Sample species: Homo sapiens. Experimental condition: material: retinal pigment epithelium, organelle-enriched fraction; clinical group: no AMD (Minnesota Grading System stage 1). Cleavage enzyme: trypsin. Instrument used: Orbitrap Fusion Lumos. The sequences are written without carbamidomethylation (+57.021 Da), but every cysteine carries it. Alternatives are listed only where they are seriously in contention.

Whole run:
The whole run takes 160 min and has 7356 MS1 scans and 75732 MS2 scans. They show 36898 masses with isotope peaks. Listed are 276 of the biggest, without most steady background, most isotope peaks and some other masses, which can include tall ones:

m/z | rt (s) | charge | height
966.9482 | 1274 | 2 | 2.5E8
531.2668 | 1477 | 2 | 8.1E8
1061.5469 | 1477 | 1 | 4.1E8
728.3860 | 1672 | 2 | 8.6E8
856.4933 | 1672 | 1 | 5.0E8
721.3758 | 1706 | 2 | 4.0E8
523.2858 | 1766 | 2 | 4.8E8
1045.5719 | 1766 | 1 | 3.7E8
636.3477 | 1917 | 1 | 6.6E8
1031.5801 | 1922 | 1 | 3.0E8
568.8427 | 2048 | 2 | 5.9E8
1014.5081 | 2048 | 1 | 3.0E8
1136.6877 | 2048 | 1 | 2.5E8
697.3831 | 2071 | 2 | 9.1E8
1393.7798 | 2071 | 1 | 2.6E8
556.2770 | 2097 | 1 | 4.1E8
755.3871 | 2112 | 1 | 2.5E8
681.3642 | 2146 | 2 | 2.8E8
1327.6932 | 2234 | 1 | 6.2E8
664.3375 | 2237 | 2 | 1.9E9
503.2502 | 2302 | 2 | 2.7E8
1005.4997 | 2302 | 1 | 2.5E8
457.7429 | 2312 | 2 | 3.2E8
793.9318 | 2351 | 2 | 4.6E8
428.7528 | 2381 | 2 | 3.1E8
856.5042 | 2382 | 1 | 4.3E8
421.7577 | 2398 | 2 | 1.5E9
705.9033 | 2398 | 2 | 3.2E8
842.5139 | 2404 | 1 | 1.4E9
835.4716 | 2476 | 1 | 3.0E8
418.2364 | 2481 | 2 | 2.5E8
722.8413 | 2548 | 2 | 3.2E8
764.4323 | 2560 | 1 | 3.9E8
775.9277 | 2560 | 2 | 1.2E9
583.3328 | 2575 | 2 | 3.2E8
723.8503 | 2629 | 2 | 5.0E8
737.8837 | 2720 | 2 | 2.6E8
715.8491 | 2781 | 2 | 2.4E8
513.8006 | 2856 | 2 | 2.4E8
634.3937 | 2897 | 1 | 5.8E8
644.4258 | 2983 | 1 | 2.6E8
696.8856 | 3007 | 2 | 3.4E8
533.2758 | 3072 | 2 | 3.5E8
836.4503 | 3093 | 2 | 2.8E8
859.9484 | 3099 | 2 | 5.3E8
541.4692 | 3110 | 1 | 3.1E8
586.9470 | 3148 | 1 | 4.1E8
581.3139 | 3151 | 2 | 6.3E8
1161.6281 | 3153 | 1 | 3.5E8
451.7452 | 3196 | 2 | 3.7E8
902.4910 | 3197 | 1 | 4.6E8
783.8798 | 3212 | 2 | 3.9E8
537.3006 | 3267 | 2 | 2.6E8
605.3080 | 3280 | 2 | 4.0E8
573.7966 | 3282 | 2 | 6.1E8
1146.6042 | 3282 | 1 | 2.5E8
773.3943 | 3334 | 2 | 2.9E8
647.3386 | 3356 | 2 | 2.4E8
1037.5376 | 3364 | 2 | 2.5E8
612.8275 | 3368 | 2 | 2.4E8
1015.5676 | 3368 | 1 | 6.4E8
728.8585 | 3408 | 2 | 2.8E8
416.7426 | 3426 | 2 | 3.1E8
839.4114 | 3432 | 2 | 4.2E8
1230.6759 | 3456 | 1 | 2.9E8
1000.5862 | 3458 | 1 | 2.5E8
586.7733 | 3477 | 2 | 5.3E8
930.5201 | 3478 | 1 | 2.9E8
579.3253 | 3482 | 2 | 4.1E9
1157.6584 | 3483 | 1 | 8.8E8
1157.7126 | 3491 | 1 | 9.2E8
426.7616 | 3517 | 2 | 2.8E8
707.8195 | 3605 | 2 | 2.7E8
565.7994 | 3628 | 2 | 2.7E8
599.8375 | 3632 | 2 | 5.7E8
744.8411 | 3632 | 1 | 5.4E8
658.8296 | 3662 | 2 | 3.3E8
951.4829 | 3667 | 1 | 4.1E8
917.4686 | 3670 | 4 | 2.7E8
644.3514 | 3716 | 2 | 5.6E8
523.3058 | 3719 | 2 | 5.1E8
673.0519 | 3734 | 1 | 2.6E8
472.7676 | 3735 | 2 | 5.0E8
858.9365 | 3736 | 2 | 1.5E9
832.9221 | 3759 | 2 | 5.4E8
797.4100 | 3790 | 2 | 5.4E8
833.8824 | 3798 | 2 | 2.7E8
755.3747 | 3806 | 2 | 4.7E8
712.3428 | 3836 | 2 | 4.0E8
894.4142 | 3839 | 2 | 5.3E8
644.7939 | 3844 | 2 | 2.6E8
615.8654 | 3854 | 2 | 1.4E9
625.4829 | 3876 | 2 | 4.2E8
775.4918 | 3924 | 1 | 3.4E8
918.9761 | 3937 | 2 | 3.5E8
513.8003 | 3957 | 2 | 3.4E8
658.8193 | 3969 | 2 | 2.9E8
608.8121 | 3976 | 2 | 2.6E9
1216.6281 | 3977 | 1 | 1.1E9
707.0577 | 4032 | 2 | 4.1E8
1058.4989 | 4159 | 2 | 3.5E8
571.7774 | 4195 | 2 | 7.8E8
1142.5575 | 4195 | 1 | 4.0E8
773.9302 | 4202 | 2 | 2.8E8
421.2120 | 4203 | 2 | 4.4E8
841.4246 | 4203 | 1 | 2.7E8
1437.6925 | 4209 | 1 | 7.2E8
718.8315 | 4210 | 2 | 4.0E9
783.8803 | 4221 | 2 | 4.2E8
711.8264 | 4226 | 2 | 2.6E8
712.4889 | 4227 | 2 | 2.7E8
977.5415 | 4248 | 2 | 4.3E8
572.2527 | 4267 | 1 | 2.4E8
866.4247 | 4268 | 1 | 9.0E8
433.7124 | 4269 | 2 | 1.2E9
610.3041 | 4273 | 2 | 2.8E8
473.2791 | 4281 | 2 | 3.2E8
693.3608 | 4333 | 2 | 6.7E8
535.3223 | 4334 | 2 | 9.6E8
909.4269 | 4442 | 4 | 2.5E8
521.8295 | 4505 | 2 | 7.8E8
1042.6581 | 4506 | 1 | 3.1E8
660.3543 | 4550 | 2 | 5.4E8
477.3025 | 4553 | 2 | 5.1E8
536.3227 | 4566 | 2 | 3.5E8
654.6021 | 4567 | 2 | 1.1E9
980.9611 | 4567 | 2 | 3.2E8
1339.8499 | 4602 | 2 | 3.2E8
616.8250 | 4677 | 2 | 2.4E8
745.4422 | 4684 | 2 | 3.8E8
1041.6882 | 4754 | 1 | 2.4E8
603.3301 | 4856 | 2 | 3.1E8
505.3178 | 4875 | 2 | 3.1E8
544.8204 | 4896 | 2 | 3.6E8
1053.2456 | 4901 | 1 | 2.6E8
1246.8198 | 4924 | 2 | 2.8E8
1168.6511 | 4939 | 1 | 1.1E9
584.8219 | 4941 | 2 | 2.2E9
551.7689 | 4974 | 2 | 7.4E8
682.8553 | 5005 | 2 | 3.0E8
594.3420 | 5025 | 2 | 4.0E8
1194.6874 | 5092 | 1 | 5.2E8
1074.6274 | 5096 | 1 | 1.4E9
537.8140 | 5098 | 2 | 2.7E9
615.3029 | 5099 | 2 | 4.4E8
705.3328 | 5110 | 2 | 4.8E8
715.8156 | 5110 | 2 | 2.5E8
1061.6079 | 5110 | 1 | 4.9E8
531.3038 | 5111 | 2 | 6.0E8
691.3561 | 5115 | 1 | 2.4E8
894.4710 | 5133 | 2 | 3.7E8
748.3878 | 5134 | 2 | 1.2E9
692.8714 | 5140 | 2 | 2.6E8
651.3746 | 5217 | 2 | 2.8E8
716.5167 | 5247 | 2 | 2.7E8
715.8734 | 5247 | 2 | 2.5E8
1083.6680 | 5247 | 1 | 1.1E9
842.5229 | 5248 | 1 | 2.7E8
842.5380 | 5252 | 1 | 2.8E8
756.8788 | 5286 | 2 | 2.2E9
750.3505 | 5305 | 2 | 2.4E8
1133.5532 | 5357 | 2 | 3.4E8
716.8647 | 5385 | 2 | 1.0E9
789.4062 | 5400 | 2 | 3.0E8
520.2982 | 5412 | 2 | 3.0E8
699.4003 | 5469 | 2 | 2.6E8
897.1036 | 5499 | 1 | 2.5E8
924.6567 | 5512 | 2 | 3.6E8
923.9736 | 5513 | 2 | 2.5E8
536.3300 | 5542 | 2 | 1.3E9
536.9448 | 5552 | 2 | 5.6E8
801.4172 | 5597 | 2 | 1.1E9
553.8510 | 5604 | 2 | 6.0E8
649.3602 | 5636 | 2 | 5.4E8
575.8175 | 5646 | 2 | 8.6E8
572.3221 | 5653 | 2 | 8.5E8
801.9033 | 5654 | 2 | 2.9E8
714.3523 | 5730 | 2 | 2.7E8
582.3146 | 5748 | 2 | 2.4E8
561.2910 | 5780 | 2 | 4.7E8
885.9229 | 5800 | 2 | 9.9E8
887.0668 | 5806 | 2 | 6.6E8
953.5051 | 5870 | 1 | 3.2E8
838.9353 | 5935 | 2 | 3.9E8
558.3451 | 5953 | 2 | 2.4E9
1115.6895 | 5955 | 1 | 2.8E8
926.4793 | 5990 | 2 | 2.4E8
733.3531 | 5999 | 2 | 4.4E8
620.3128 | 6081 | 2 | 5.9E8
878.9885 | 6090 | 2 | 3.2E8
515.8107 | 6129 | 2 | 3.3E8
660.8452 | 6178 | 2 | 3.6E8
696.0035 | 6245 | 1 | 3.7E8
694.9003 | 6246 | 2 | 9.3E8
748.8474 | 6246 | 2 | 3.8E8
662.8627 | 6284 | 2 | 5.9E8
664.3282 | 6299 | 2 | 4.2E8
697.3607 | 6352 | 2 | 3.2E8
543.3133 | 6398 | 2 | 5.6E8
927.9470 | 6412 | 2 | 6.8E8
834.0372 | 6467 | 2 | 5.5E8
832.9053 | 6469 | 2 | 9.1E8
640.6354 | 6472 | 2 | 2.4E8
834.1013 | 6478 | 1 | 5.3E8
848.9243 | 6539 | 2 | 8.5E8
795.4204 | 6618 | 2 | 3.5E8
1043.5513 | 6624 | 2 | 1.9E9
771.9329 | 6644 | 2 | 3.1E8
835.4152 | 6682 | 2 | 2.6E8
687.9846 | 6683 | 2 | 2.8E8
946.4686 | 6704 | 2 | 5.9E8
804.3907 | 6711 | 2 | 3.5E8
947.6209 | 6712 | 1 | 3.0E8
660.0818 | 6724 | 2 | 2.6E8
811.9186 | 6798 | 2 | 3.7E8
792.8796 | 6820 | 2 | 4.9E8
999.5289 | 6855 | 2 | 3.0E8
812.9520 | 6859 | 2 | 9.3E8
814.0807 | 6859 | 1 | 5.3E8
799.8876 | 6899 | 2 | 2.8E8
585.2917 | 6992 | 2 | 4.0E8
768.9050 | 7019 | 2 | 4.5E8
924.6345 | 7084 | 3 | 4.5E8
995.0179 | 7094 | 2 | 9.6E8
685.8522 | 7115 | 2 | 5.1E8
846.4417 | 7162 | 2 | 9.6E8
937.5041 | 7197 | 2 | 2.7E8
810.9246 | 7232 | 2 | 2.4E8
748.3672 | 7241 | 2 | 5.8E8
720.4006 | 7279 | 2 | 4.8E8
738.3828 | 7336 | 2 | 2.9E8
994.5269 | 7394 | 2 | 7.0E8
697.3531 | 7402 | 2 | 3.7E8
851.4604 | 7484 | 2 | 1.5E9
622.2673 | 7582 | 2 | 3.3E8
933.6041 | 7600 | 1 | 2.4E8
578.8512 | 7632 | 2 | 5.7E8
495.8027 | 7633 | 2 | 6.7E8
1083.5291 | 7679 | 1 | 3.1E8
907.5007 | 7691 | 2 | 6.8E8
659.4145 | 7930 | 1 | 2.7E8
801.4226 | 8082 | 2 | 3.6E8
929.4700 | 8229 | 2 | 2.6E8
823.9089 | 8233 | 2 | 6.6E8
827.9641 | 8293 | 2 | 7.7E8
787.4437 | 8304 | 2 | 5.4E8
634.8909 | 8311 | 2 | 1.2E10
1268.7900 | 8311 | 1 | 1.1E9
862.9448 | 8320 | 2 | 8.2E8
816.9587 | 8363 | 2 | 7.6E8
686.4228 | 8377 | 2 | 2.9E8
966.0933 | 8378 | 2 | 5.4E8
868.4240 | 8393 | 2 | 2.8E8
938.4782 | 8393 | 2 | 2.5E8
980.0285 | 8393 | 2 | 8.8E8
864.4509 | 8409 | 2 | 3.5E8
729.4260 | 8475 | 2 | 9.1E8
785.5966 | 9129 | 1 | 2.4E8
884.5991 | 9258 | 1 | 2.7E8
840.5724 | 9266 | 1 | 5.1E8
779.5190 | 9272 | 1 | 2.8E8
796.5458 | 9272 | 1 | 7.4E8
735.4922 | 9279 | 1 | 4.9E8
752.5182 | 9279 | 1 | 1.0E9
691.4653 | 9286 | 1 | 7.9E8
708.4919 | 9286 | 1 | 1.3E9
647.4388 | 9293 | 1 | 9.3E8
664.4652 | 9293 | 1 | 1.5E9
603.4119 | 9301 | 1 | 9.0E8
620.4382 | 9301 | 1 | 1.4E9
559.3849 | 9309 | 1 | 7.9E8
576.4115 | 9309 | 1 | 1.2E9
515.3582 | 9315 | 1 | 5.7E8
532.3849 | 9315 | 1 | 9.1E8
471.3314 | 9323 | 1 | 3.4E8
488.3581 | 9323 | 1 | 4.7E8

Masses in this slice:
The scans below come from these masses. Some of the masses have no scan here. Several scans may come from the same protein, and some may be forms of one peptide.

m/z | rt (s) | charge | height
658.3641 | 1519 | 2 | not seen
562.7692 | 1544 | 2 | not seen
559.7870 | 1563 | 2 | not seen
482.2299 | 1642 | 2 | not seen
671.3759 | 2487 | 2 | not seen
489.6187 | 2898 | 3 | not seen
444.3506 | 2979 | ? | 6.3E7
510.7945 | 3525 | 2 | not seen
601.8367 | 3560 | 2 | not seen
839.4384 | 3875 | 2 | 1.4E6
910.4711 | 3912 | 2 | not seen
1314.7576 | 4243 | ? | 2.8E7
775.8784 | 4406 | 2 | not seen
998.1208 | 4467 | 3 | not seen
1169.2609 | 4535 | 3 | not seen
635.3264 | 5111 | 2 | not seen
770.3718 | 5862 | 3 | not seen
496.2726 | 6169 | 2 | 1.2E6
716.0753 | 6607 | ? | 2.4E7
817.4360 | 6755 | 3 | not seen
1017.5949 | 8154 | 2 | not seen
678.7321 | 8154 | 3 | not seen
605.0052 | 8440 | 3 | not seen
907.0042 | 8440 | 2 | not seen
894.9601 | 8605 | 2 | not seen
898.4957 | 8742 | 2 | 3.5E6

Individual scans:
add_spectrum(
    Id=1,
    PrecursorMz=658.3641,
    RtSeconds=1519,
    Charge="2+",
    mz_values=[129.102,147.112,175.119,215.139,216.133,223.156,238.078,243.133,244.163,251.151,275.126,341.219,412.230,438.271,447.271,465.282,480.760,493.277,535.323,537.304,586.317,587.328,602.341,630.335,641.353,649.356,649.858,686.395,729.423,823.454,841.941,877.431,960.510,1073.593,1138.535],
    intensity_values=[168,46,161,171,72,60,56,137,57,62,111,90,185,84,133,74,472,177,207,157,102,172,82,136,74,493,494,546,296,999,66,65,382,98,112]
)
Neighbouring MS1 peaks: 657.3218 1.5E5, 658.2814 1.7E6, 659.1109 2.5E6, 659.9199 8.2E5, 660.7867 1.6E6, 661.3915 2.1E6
Assignment: EILHHVNQAVR
Confidence: 0.99
Explained peaks: 175.119 (y1), 215.139 (a2), 223.156 (internal LH-28), 243.133 (b2), 251.151 (internal LH), 275.126 (internal HH), 412.230 (y7^2), 465.282 (a4), 480.760 (y8^2), 493.277 (b4), 537.304 (y9^2), 587.328 (y5), 602.341 (a5), 630.335 (b5), 649.356 (precursor-18^2), 649.858 (precursor-17^2), 686.395 (y6), 823.454 (y7), 960.510 (y8), 1073.593 (y9)

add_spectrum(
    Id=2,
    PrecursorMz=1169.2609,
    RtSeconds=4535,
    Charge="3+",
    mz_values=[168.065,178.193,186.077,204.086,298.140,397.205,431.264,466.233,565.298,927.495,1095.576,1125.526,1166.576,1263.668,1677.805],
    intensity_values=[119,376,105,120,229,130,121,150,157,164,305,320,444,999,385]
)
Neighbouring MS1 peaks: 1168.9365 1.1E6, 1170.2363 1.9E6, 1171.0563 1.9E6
Assignment: ASNDQRPQEVPAEALAPAPAEVPAPAPAAASASGPAK as its M+1 isotope
Confidence: 0.60
Explained peaks: 298.140 (internal PAE), 397.205 (internal EVPA), 565.298 (internal PAPAEV), 927.495 (y11), 1095.576 (y13), 1125.526 (b10), 1263.668 (y15), 1677.805 (b16)

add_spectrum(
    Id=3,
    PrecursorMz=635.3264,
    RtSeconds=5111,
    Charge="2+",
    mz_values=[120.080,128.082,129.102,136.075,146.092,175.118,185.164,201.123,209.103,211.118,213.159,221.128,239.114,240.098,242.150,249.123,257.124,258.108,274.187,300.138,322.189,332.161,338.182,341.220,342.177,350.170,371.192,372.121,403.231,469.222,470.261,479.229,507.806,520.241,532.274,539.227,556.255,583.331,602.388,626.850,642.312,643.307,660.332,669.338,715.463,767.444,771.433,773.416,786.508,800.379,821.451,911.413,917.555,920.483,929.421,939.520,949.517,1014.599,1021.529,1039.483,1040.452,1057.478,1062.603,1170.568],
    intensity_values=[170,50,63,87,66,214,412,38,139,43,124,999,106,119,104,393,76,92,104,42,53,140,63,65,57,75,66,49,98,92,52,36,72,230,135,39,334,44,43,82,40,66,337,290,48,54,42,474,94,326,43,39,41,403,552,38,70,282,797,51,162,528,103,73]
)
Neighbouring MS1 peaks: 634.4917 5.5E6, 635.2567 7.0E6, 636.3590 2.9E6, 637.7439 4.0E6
Assignment: TFTFLQEEVR
Confidence: 0.99
Explained peaks: 120.080 (immonium F), 175.118 (y1), 221.128 (a2), 240.098 (internal QE-18), 242.150 (internal LQ), 249.123 (b2), 258.108 (internal QE), 274.187 (y2), 332.161 (b3-18), 350.170 (b3), 371.192 (internal LQE), 403.231 (y3), 479.229 (b4-18), 532.274 (y4), 643.307 (y5-17), 660.332 (y5), 773.416 (y6), 920.483 (y7), 1021.529 (y8)
Looks chimeric with: VLQEMLSMYR [z=2] - 213.159 (b2), 338.182 (y2), 341.220 (b3), 469.222 (y3), 470.261 (b4), 556.255 (y4), 669.338 (y5), 800.379 (y6), 929.421 (y7), 1057.478 (y8), 1170.568 (y9)

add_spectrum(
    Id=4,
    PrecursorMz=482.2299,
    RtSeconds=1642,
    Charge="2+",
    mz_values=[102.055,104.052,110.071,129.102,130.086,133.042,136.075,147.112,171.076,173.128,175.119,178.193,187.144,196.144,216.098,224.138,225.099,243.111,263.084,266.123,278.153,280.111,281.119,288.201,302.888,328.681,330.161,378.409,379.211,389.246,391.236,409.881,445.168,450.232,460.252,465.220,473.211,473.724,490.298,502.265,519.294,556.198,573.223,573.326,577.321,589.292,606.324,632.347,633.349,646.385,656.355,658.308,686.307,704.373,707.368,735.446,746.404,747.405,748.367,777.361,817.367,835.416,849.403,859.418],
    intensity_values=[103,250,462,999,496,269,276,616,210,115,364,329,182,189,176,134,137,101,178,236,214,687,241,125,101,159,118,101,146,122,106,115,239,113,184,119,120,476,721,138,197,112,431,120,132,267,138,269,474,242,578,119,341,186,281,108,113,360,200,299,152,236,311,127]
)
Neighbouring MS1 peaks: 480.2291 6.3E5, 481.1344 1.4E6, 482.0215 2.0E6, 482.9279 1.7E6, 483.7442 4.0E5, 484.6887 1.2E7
Assignment: CFHQLMK
Confidence: 0.99
Explained peaks: 104.052 (immonium M), 110.071 (immonium H), 129.102 (y1-18), 130.086 (y1-17), 133.042 (a1), 147.112 (y1), 278.153 (y2), 280.111 (a2), 328.681 (y5^2), 379.211 (internal HQL), 391.236 (y3), 445.168 (b3), 502.265 (y4-17), 519.294 (y4), 556.198 (b4-17), 573.223 (b4), 656.355 (y5), 658.308 (a5), 686.307 (b5)

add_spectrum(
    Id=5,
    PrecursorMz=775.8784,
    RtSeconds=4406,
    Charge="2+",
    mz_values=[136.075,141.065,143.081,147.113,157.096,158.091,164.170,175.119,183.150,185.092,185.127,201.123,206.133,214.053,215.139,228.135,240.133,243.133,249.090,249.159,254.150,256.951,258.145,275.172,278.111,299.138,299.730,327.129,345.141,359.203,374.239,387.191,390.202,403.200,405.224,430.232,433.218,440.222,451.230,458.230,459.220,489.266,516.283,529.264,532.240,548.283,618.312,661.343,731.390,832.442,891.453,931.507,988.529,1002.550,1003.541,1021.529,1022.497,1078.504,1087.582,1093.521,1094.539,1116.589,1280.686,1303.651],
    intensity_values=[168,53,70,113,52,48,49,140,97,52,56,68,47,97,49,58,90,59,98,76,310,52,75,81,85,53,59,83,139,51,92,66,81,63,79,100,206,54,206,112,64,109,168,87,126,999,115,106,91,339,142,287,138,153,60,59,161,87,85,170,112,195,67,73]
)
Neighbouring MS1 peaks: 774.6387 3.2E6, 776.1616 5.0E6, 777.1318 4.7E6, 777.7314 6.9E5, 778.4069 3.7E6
Assignment: AASDIAMTELPPTHP
Confidence: 0.99
Explained peaks: 143.081 (b2), 327.129 (b4-18), 345.141 (b4), 430.232 (a5), 433.218 (y4-18), 440.222 (b5-18), 451.230 (y4), 458.230 (b5), 529.264 (b6), 548.283 (y5), 891.453 (y8), 1022.497 (y9), 1093.521 (y10), 1303.651 (y12-18)

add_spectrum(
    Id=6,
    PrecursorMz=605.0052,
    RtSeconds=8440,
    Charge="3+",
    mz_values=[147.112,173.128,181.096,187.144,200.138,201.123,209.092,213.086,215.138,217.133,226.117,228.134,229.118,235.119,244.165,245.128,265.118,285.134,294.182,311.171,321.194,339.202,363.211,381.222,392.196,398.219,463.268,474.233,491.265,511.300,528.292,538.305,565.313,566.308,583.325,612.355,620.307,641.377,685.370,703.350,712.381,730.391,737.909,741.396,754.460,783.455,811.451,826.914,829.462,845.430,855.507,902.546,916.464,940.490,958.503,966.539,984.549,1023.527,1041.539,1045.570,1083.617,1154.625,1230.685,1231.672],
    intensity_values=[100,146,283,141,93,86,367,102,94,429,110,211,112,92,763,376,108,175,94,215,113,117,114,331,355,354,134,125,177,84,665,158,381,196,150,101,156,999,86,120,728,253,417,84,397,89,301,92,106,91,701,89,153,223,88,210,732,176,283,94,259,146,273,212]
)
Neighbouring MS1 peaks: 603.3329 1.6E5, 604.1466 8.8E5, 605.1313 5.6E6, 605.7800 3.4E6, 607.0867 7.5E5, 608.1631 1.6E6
Assignment: QPIPFFVETLIFHPK
Confidence: 0.99
Explained peaks: 147.112 (y1), 187.144 (internal TL-28), 201.123 (internal VE-28), 209.092 (b2-17), 215.138 (internal TL), 217.133 (internal PF-28), 226.117 (b2), 229.118 (internal VE), 235.119 (internal HP), 244.165 (y2), 245.128 (internal PF), 285.134 (internal FH), 321.194 (y5^2), 339.202 (b3), 363.211 (y3-18), 381.222 (y3), 392.196 (internal PFF), 398.219 (internal IFH), 491.265 (internal PFFV), 511.300 (internal LIFH), 528.292 (y4), 565.313 (b5-18), 583.325 (b5), 620.307 (internal PFFVE), 641.377 (y5), 712.381 (b6-18), 730.391 (b6), 737.909 (y12^2), 754.460 (y6), 811.451 (b7-18), 829.462 (b7), 855.507 (y7), 940.490 (b8-18), 958.503 (b8), 966.539 (y8-18), 984.549 (y8), 1041.539 (b9-18), 1083.617 (y9), 1154.625 (b10-18), 1230.685 (y10)

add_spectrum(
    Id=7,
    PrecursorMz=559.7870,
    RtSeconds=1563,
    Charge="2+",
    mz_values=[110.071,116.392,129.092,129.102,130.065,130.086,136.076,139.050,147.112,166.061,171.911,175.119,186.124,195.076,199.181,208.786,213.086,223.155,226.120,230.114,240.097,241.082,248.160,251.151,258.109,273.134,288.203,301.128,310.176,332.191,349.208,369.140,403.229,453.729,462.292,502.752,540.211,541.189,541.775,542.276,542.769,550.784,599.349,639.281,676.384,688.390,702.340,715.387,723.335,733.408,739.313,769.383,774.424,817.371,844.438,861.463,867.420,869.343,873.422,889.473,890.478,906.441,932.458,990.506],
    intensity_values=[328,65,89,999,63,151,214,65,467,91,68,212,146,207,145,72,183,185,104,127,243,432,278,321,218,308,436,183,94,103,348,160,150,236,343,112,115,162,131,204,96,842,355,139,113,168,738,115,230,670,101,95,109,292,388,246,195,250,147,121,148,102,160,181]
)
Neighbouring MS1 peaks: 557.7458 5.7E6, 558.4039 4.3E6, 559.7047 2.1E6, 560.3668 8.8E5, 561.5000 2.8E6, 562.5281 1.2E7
Assignment: QEQGDVLTTK
Confidence: 0.99
Explained peaks: 129.102 (y1-18), 130.086 (y1-17), 147.112 (y1), 230.114 (a2), 240.097 (b2-18), 241.082 (b2-17), 248.160 (y2), 258.109 (b2), 349.208 (y3), 369.140 (b3-17), 462.292 (y4), 540.211 (b5-18), 541.189 (b5-17), 550.784 (precursor-18^2), 676.384 (y6), 715.387 (y7-18), 733.408 (y7), 844.438 (y8-17), 861.463 (y8), 990.506 (y9)

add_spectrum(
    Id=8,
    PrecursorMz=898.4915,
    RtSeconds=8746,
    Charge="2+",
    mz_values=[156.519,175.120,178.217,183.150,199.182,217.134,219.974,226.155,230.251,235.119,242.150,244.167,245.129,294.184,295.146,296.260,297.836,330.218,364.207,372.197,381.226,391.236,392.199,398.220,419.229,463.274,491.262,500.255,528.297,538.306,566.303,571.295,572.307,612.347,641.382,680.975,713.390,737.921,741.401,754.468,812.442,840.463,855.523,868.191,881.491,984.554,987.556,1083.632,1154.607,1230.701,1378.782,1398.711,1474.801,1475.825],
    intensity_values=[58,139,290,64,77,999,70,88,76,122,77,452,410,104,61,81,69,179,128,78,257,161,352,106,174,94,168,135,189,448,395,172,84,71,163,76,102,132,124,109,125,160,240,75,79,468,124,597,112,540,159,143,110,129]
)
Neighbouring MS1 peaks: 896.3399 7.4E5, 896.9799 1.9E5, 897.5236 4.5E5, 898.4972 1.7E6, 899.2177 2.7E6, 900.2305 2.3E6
Relative to scan 6, the neutral mass is about 17.03 Da lighter. Recurring here: that scan's y4, y5, y6, y7, y8, y9, y10 and y12^2. Shifted by that mass: scan 6's b5 to 566.303, b7 to 812.442.
Assignment: (pyro)-QPIPFFVETLIFHPK
Confidence: 0.99
Explained peaks: 217.134 (internal PF-28), 226.155 (y2-18), 235.119 (internal HP), 244.167 (y2), 245.129 (internal PF), 294.184 (a3), 295.146 (internal FF), 364.207 (y3-17), 381.226 (y3), 391.236 (a4), 392.199 (internal PFF), 398.220 (internal IFH), 419.229 (b4), 528.297 (y4), 538.306 (a5), 566.303 (b5), 641.382 (y5), 737.921 (y12^2), 754.468 (y6), 812.442 (b7), 855.523 (y7), 984.554 (y8), 1083.632 (y9), 1230.701 (y10), 1474.801 (y12)

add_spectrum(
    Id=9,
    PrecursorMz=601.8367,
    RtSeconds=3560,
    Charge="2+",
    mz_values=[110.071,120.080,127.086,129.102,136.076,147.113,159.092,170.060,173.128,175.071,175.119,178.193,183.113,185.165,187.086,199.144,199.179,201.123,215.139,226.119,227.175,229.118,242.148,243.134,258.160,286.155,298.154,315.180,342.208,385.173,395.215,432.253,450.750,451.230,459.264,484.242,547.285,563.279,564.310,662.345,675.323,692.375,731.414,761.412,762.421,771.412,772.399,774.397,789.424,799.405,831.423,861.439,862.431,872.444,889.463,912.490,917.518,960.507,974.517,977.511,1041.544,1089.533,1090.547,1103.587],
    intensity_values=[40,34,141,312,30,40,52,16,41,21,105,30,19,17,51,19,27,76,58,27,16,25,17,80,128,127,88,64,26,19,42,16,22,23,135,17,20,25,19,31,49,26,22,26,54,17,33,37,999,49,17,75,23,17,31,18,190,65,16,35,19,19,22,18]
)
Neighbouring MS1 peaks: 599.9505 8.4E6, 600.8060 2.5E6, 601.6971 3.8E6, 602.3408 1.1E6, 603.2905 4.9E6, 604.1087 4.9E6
Assignment: VWKPQLFER
Confidence: 0.99
Explained peaks: 120.080 (immonium F), 159.092 (immonium W), 175.119 (y1), 226.119 (internal PQ), 242.148 (internal QL), 258.160 (a2), 286.155 (b2), 315.180 (internal WK), 395.215 (y6^2), 450.750 (y7-17^2), 451.230 (y3), 459.264 (y7^2), 547.285 (y4-17), 564.310 (y4), 692.375 (y5), 771.412 (y6-18), 772.399 (y6-17), 789.424 (y6), 917.518 (y7), 1103.587 (y8)
Looks chimeric with: NRPSSGSLIQVVTTEGR [z=3] - 563.279 (y5), 662.345 (y6), 761.412 (y7), 799.405 (b8), 912.490 (b9)

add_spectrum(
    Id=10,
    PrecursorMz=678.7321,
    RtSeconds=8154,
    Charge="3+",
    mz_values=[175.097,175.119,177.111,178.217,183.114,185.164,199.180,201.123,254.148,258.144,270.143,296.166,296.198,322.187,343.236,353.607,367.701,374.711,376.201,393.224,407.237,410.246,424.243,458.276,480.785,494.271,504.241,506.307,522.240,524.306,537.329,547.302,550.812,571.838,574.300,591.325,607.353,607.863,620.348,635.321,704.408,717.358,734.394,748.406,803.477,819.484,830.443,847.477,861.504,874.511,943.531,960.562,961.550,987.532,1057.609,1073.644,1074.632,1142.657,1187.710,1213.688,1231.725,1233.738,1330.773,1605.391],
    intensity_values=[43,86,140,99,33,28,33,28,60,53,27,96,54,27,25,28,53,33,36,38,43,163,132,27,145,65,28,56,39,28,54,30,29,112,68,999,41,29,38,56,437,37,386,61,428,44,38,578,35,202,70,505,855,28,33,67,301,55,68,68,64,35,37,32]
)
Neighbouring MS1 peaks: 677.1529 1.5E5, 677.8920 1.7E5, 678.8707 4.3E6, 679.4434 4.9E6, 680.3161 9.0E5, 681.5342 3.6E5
Assignment: VLGHVNNILISAVLPTAFR
Confidence: 0.99
Explained peaks: 175.119 (y1), 183.114 (internal IS-18), 185.164 (a2), 201.123 (internal IS), 258.144 (internal SAV), 270.143 (internal PTA), 296.166 (y5^2), 322.187 (y2), 367.701 (b7^2), 376.201 (y3-17), 393.224 (y3), 407.237 (b4), 424.243 (b8^2), 480.785 (b9^2), 494.271 (y4), 506.307 (b5), 537.329 (b10^2), 571.838 (b11-18^2), 574.300 (y5-17), 591.325 (y5), 607.353 (b12-18^2), 620.348 (b6), 704.408 (y6), 734.394 (b7), 803.477 (y7), 819.484 (a8), 847.477 (b8), 874.511 (y8), 943.531 (b9-17), 960.562 (b9), 961.550 (y9), 1057.609 (y10-17), 1073.644 (b10), 1074.632 (y10), 1142.657 (b11-18), 1187.710 (y11), 1231.725 (b12), 1330.773 (b13)

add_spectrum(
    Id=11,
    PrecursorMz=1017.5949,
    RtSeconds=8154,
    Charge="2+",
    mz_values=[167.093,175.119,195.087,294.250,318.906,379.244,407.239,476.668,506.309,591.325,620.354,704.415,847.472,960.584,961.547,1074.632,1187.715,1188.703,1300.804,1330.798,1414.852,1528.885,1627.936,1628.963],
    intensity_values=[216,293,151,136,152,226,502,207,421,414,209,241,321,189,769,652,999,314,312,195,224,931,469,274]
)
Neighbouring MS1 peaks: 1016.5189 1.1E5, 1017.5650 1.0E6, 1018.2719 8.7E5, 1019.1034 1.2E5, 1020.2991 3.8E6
Same neutral mass as scan 10, at another charge and at about the same time. The peaks in common include that scan's b8, b13, y1, y5, y6, y9, y10 and y11.
Assignment: VLGHVNNILISAVLPTAFR
Confidence: 0.99
Explained peaks: 167.093 (internal GH-28), 175.119 (y1), 195.087 (internal GH), 379.244 (a4), 407.239 (b4), 506.309 (b5), 591.325 (y5), 620.354 (b6), 704.415 (y6), 847.472 (b8), 961.547 (y9), 1074.632 (y10), 1187.715 (y11), 1300.804 (y12), 1330.798 (b13), 1414.852 (y13), 1528.885 (y14), 1627.936 (y15)

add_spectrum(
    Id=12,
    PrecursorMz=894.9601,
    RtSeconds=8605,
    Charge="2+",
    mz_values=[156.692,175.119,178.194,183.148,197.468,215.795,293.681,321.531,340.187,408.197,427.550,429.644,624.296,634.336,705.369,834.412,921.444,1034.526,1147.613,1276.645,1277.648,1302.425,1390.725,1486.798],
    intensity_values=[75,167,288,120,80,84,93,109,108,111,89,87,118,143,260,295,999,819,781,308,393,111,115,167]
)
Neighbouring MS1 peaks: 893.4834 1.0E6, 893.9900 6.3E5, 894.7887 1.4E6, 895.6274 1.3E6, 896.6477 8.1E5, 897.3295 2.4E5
Assignment: GTSGPLELLSEALCSVR
Confidence: 0.99
Explained peaks: 175.119 (y1), 340.187 (internal PLE), 624.296 (b7-18), 634.336 (y5), 705.369 (y6), 834.412 (y7), 921.444 (y8), 1034.526 (y9), 1147.613 (y10), 1276.645 (y11), 1277.648 (y11 isotope), 1486.798 (y13)

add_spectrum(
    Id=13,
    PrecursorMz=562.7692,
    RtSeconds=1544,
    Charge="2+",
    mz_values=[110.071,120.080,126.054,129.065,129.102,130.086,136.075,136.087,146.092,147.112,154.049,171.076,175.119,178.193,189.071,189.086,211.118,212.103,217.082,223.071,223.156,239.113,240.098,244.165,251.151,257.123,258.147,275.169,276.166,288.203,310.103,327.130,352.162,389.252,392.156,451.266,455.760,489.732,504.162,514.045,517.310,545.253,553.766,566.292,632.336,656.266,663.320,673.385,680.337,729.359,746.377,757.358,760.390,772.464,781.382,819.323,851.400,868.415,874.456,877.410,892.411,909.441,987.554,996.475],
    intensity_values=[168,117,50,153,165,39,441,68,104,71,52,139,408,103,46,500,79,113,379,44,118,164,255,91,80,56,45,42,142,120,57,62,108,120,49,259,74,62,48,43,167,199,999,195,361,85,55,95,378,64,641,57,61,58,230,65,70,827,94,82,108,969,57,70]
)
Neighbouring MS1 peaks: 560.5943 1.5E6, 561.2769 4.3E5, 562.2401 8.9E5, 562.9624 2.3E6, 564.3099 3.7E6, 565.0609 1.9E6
Assignment: QQSTNDYIR
Confidence: 0.99
Explained peaks: 136.075 (immonium Y), 171.076 (internal ST-18), 175.119 (y1), 189.086 (internal ST), 239.113 (b2-18), 240.098 (b2-17), 257.123 (b2), 288.203 (y2), 327.130 (b3-17), 451.266 (y3), 489.732 (y8-18^2), 553.766 (precursor-18^2), 566.292 (y4), 656.266 (b6-18), 680.337 (y5), 781.382 (y6), 819.323 (b7-18), 868.415 (y7), 996.475 (y8)

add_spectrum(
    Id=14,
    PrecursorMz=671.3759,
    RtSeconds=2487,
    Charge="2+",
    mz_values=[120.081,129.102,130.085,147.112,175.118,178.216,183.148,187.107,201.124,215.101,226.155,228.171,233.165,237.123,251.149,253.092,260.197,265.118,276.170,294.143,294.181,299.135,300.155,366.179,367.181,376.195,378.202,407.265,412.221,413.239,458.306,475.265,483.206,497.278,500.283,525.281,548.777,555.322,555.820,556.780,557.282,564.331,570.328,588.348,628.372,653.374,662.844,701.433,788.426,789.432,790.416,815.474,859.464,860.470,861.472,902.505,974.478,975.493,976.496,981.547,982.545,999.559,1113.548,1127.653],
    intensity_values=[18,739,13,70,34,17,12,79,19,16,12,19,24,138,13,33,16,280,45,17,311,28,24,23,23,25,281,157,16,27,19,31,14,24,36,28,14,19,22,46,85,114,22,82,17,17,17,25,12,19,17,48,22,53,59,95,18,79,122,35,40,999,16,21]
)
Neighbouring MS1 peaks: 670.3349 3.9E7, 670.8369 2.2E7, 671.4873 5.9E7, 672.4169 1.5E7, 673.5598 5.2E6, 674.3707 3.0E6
Assignment: DVKPSNILVNSR
Confidence: 0.99
Explained peaks: 175.118 (y1), 187.107 (a2), 215.101 (b2), 299.135 (internal PSN), 376.195 (y3), 412.221 (internal PSNI), 475.265 (y4), 500.283 (y9^2), 555.322 (y10-18^2), 555.820 (y10-17^2), 564.331 (y10^2), 588.348 (y5), 701.433 (y6), 815.474 (y7), 902.505 (y8), 981.547 (y9-18), 982.545 (y9-18 isotope), 999.559 (y9), 1127.653 (y10)
Looks chimeric with: DLHDANTDLIGR [z=2] - 366.179 (b3), 458.306 (y4), 788.426 (y7), 859.464 (y8)

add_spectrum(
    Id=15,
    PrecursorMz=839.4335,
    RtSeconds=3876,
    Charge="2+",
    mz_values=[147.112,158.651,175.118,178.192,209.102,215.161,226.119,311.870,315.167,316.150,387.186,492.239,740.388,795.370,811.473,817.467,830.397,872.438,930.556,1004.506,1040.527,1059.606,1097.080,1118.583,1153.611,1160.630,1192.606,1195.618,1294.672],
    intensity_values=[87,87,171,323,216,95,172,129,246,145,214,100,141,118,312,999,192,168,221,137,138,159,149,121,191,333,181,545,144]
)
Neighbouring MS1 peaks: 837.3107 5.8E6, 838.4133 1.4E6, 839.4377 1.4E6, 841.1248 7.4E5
Assignment: SDIAMTELPPTHPIR
Confidence: 0.99
Explained peaks: 175.118 (y1), 316.150 (b3), 387.186 (b4), 817.467 (y7), 930.556 (y8), 1160.630 (y10)

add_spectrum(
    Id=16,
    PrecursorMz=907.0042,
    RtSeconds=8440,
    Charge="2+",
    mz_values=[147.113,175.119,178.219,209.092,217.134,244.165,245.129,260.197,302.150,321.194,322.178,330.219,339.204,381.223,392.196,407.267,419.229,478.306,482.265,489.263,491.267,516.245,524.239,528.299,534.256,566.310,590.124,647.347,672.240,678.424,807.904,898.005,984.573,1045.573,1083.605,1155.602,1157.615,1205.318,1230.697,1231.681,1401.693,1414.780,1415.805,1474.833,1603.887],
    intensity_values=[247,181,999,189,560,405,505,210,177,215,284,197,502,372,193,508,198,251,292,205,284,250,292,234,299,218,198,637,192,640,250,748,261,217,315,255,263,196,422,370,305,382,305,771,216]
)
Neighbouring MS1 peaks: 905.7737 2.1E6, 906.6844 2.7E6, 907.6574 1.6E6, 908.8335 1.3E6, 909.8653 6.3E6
Same neutral mass as scan 6, at another charge and at about the same time. Recurring here: that scan's b3, y1, y2, y3, y4, y9 and y10.
Assignment: QPIPFFVETLIFHPK
Confidence: 0.99
Explained peaks: 147.113 (y1), 209.092 (b2-17), 244.165 (y2), 321.194 (b3-18), 322.178 (b3-17), 339.204 (b3), 381.223 (y3), 392.196 (internal PFF), 419.229 (b4-17), 491.267 (internal PFFV), 528.299 (y4), 898.005 (precursor-18^2), 1083.605 (y9), 1155.602 (b10-17), 1230.697 (y10), 1414.780 (b12-18), 1474.833 (y12)

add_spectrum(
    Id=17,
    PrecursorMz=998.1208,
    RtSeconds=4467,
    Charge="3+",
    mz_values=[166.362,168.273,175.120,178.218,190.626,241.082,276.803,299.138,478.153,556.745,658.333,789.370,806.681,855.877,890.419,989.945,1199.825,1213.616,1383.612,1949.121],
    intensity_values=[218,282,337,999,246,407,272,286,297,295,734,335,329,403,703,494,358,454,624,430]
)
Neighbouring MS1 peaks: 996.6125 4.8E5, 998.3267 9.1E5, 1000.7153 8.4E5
Assignment: no reliable match

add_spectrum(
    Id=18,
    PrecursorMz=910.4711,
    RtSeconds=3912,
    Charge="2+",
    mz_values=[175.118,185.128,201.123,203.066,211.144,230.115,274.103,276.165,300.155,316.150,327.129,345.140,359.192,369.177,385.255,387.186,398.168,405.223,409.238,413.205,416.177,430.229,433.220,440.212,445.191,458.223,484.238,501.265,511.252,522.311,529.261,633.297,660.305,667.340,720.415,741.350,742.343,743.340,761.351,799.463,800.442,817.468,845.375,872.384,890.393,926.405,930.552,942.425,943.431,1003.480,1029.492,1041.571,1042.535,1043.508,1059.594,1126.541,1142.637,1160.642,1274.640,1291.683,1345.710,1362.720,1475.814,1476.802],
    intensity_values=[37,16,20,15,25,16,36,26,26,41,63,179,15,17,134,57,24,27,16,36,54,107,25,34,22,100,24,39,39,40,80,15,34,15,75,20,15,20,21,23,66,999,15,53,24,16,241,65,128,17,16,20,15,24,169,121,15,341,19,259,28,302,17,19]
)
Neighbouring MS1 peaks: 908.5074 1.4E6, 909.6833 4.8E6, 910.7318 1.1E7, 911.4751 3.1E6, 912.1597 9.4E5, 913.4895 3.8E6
Relative to scan 15, the neutral mass is about 142.08 Da heavier. Recurring here: that scan's y1, y7, y8 and y10. Moved by the same mass: scan 15's b3 to 458.223 (b5 here), b4 to 529.261 (b6 here).
Assignment: AASDIAMTELPPTHPIR
Confidence: 0.99
Explained peaks: 175.118 (y1), 185.128 (internal IA), 203.066 (internal SD), 211.144 (internal LP), 230.115 (b3), 274.103 (internal ASD), 300.155 (internal DIA), 316.150 (internal SDI), 327.129 (b4-18), 345.140 (b4), 385.255 (y3), 387.186 (internal ASDI), 430.229 (a5), 433.220 (internal PPTH), 440.212 (b5-18), 458.223 (b5), 501.265 (a6), 511.252 (b6-18), 522.311 (y4), 529.261 (b6), 660.305 (b7), 720.415 (y6), 743.340 (b8-18), 761.351 (b8), 799.463 (y7-18), 800.442 (y7-17), 817.468 (y7), 872.384 (b9-18), 890.393 (b9), 930.552 (y8), 1003.480 (b10), 1059.594 (y9), 1142.637 (y10-18), 1160.642 (y10), 1291.683 (y11), 1362.720 (y12), 1475.814 (y13)

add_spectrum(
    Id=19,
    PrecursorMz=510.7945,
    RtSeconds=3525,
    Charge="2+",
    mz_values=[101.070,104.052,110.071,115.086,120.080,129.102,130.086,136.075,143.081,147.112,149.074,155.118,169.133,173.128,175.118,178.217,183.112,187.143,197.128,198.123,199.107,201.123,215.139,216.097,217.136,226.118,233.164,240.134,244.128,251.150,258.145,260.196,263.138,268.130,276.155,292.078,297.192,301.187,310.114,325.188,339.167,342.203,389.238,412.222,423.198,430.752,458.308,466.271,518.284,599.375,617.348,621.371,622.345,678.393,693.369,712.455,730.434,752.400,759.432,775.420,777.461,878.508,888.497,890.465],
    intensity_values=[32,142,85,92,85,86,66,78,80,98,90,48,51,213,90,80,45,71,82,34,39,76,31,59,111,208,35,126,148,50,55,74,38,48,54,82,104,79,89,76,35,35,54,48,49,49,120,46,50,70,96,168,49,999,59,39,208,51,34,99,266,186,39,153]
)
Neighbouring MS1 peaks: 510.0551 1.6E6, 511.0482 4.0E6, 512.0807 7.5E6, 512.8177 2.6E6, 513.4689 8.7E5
Assignment: AATVGYGILR
Confidence: 0.99
Explained peaks: 115.086 (a2), 136.075 (immonium Y), 143.081 (b2), 173.128 (internal TV-28), 175.118 (y1), 183.112 (internal TV-18), 201.123 (internal TV), 226.118 (b3-18), 240.134 (internal TVG-18), 244.128 (b3), 258.145 (internal TVG), 325.188 (b4-18), 389.238 (y7^2), 430.752 (y8-18^2), 458.308 (y4), 466.271 (y9-18^2), 621.371 (y5), 678.393 (y6), 777.461 (y7), 878.508 (y8)
Looks chimeric with: MCLVEIEK [z=2] - 147.112 (y1), 276.155 (y2), 292.078 (b2), 518.284 (y4), 617.348 (y5), 730.434 (y6), 890.465 (y7)

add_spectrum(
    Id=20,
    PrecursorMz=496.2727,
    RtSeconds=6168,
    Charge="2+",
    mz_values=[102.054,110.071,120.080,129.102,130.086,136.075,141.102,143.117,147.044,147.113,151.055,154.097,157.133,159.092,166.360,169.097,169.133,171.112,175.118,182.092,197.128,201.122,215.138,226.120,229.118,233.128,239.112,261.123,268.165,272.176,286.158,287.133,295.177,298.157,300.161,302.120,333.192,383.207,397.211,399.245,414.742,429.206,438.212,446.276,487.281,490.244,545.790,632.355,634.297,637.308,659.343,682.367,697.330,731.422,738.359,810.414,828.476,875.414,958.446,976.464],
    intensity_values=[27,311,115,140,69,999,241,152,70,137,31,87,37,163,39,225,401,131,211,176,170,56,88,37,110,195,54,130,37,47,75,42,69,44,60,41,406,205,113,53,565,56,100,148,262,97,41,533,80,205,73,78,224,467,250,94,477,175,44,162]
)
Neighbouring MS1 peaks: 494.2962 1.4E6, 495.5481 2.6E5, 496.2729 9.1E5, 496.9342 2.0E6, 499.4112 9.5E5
Assignment: YPVWLWK
Confidence: 0.99
Explained peaks: 129.102 (y1-18), 130.086 (y1-17), 136.075 (immonium Y), 147.113 (y1), 159.092 (immonium W), 169.133 (internal PV-28), 197.128 (internal PV), 233.128 (a2), 261.123 (b2), 333.192 (y2), 383.207 (internal PVW), 414.742 (y6^2), 446.276 (y3), 632.355 (y4), 682.367 (internal PVWLW), 731.422 (y5), 828.476 (y6)

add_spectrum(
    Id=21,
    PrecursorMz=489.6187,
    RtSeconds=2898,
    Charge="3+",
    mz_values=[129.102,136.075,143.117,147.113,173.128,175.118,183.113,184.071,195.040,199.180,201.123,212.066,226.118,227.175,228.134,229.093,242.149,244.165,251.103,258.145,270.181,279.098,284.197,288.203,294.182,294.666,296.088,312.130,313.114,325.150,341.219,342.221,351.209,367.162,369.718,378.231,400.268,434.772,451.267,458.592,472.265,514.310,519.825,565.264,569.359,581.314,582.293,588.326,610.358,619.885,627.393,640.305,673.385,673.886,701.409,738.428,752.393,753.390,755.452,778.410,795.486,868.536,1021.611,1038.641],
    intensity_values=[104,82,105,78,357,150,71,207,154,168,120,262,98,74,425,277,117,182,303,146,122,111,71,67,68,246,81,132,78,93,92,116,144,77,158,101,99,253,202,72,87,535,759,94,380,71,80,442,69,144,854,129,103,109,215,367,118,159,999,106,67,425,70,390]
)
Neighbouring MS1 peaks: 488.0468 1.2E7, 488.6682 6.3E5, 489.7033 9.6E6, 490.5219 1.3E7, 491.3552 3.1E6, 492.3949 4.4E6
Assignment: NNTVGLIQLNRPK
Confidence: 0.99
Explained peaks: 129.102 (y1-18), 147.113 (y1), 173.128 (internal TV-28), 183.113 (internal TV-18), 199.180 (internal LI-28), 201.123 (internal TV), 212.066 (b2-17), 227.175 (internal LI), 228.134 (internal LN), 229.093 (b2), 242.149 (internal IQ), 244.165 (y2), 258.145 (internal TVG), 270.181 (internal VGL), 284.197 (internal GLI), 312.130 (b3-18), 313.114 (b3-17), 369.718 (y6-17^2), 378.231 (y6^2), 400.268 (y3), 434.772 (y7^2), 514.310 (y4), 519.825 (y9^2), 569.359 (y10^2), 582.293 (b6-17), 619.885 (y11^2), 627.393 (y5), 738.428 (y6-17), 755.452 (y6), 868.536 (y7), 1021.611 (y9-17), 1038.641 (y9)

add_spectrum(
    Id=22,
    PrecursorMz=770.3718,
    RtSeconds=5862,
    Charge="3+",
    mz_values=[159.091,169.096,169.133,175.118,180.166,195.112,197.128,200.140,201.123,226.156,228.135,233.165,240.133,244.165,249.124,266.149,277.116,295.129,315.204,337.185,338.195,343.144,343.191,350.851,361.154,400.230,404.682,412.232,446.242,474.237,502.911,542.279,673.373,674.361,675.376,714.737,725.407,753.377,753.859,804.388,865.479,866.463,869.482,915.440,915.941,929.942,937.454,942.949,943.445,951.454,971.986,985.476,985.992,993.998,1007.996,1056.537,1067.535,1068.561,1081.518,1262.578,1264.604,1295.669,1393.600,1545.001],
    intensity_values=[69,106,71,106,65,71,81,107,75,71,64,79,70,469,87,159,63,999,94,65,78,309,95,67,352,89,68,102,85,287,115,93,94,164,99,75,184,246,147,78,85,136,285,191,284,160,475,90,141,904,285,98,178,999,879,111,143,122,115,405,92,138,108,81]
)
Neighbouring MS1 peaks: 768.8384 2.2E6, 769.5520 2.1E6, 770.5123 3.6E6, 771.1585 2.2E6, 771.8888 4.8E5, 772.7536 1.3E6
Assignment: TPGRPLSSYGMDSRPPMAIFE
Confidence: 0.85
Explained peaks: 228.135 (a3), 277.116 (y2-18), 295.129 (y2), 412.232 (b4), 753.377 (b14^2), 804.388 (y7), 915.941 (b17^2), 942.949 (b18-17^2), 943.445 (b18-17^2 isotope), 951.454 (b18^2), 1007.996 (b19^2), 1081.518 (b20^2), 1262.578 (b12)

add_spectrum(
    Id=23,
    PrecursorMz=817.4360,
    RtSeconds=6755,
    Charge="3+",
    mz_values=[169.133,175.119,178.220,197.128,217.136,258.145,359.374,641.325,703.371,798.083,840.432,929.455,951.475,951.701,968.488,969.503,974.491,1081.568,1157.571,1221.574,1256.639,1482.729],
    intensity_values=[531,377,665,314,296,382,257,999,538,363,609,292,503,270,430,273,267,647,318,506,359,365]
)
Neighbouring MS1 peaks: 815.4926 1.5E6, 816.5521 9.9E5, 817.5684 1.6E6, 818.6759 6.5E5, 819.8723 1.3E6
Assignment: ERVESLSQVEVILQHSAADIAR
Confidence: 0.90
Explained peaks: 175.119 (y1), 703.371 (y7), 840.432 (y8), 929.455 (b8), 968.488 (y9), 1081.568 (y10), 1157.571 (b10), 1256.639 (b11)

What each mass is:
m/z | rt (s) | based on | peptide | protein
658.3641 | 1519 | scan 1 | EILHHVNQAVR | ARHGEF1
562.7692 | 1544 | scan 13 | QQSTNDYIR | CMTM4
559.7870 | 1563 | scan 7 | QEQGDVLTTK | SORCS2
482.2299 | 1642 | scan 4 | CFHQLMK | DTYMK
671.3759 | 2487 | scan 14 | DVKPSNILVNSR | MAP2K1 (or a close relative)
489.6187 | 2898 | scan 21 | NNTVGLIQLNRPK | ECHS1
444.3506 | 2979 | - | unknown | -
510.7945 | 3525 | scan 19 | AATVGYGILR | ASRGL1
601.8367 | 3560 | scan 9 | VWKPQLFER | MRPL28
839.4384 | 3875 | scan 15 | SDIAMTELPPTHPIR | YWHAE
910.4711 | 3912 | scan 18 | AASDIAMTELPPTHPIR | YWHAE
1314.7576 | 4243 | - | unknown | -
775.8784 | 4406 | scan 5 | AASDIAMTELPPTHP | YWHAE
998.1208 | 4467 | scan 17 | unknown | -
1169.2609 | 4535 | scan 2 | ASNDQRPQEVPAEALAPAPAEVPAPAPAAASASGPAK as its M+1 isotope (uncertain) | NISCH, if the peptide is right
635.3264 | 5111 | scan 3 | TFTFLQEEVR | TCIRG1
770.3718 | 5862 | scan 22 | TPGRPLSSYGMDSRPPMAIFE | MAP2K1
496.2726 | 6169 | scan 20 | YPVWLWK | MRPL28
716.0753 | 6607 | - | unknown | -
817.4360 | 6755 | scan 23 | ERVESLSQVEVILQHSAADIAR | LAMB1
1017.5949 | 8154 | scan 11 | VLGHVNNILISAVLPTAFR | GDAP1
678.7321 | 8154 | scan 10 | VLGHVNNILISAVLPTAFR | GDAP1
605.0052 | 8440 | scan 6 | QPIPFFVETLIFHPK | SORCS2
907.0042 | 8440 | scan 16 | QPIPFFVETLIFHPK | SORCS2
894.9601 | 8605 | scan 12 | GTSGPLELLSEALCSVR | ABCA7
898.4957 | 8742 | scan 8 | (pyro)-QPIPFFVETLIFHPK | SORCS2

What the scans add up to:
- Scans 5, 15 and 18: 3 peptides of 14-3-3 protein epsilon (YWHAE, P62258). These scans cover residues 154-170 of its 255 residues.
- Scans 6, 7, 8 and 16: 2 peptides of VPS10 domain-containing receptor SorCS2 (SORCS2, Q96PQ0). These scans cover residues 244-258 and 806-815 of its 1159 residues.
- Scans 9 and 20: 2 peptides of Large ribosomal subunit protein bL28m (MRPL28, Q13084). These scans cover residues 6-12 and 104-112 of its 256 residues.
- Scans 14 and 22: 2 peptides of Dual specificity mitogen-activated protein kinase kinase 1 (MAP2K1, Q02750). These scans cover residues 190-201 and 292-312 of its 393 residues. 1 of the peptides could also come from a close relative.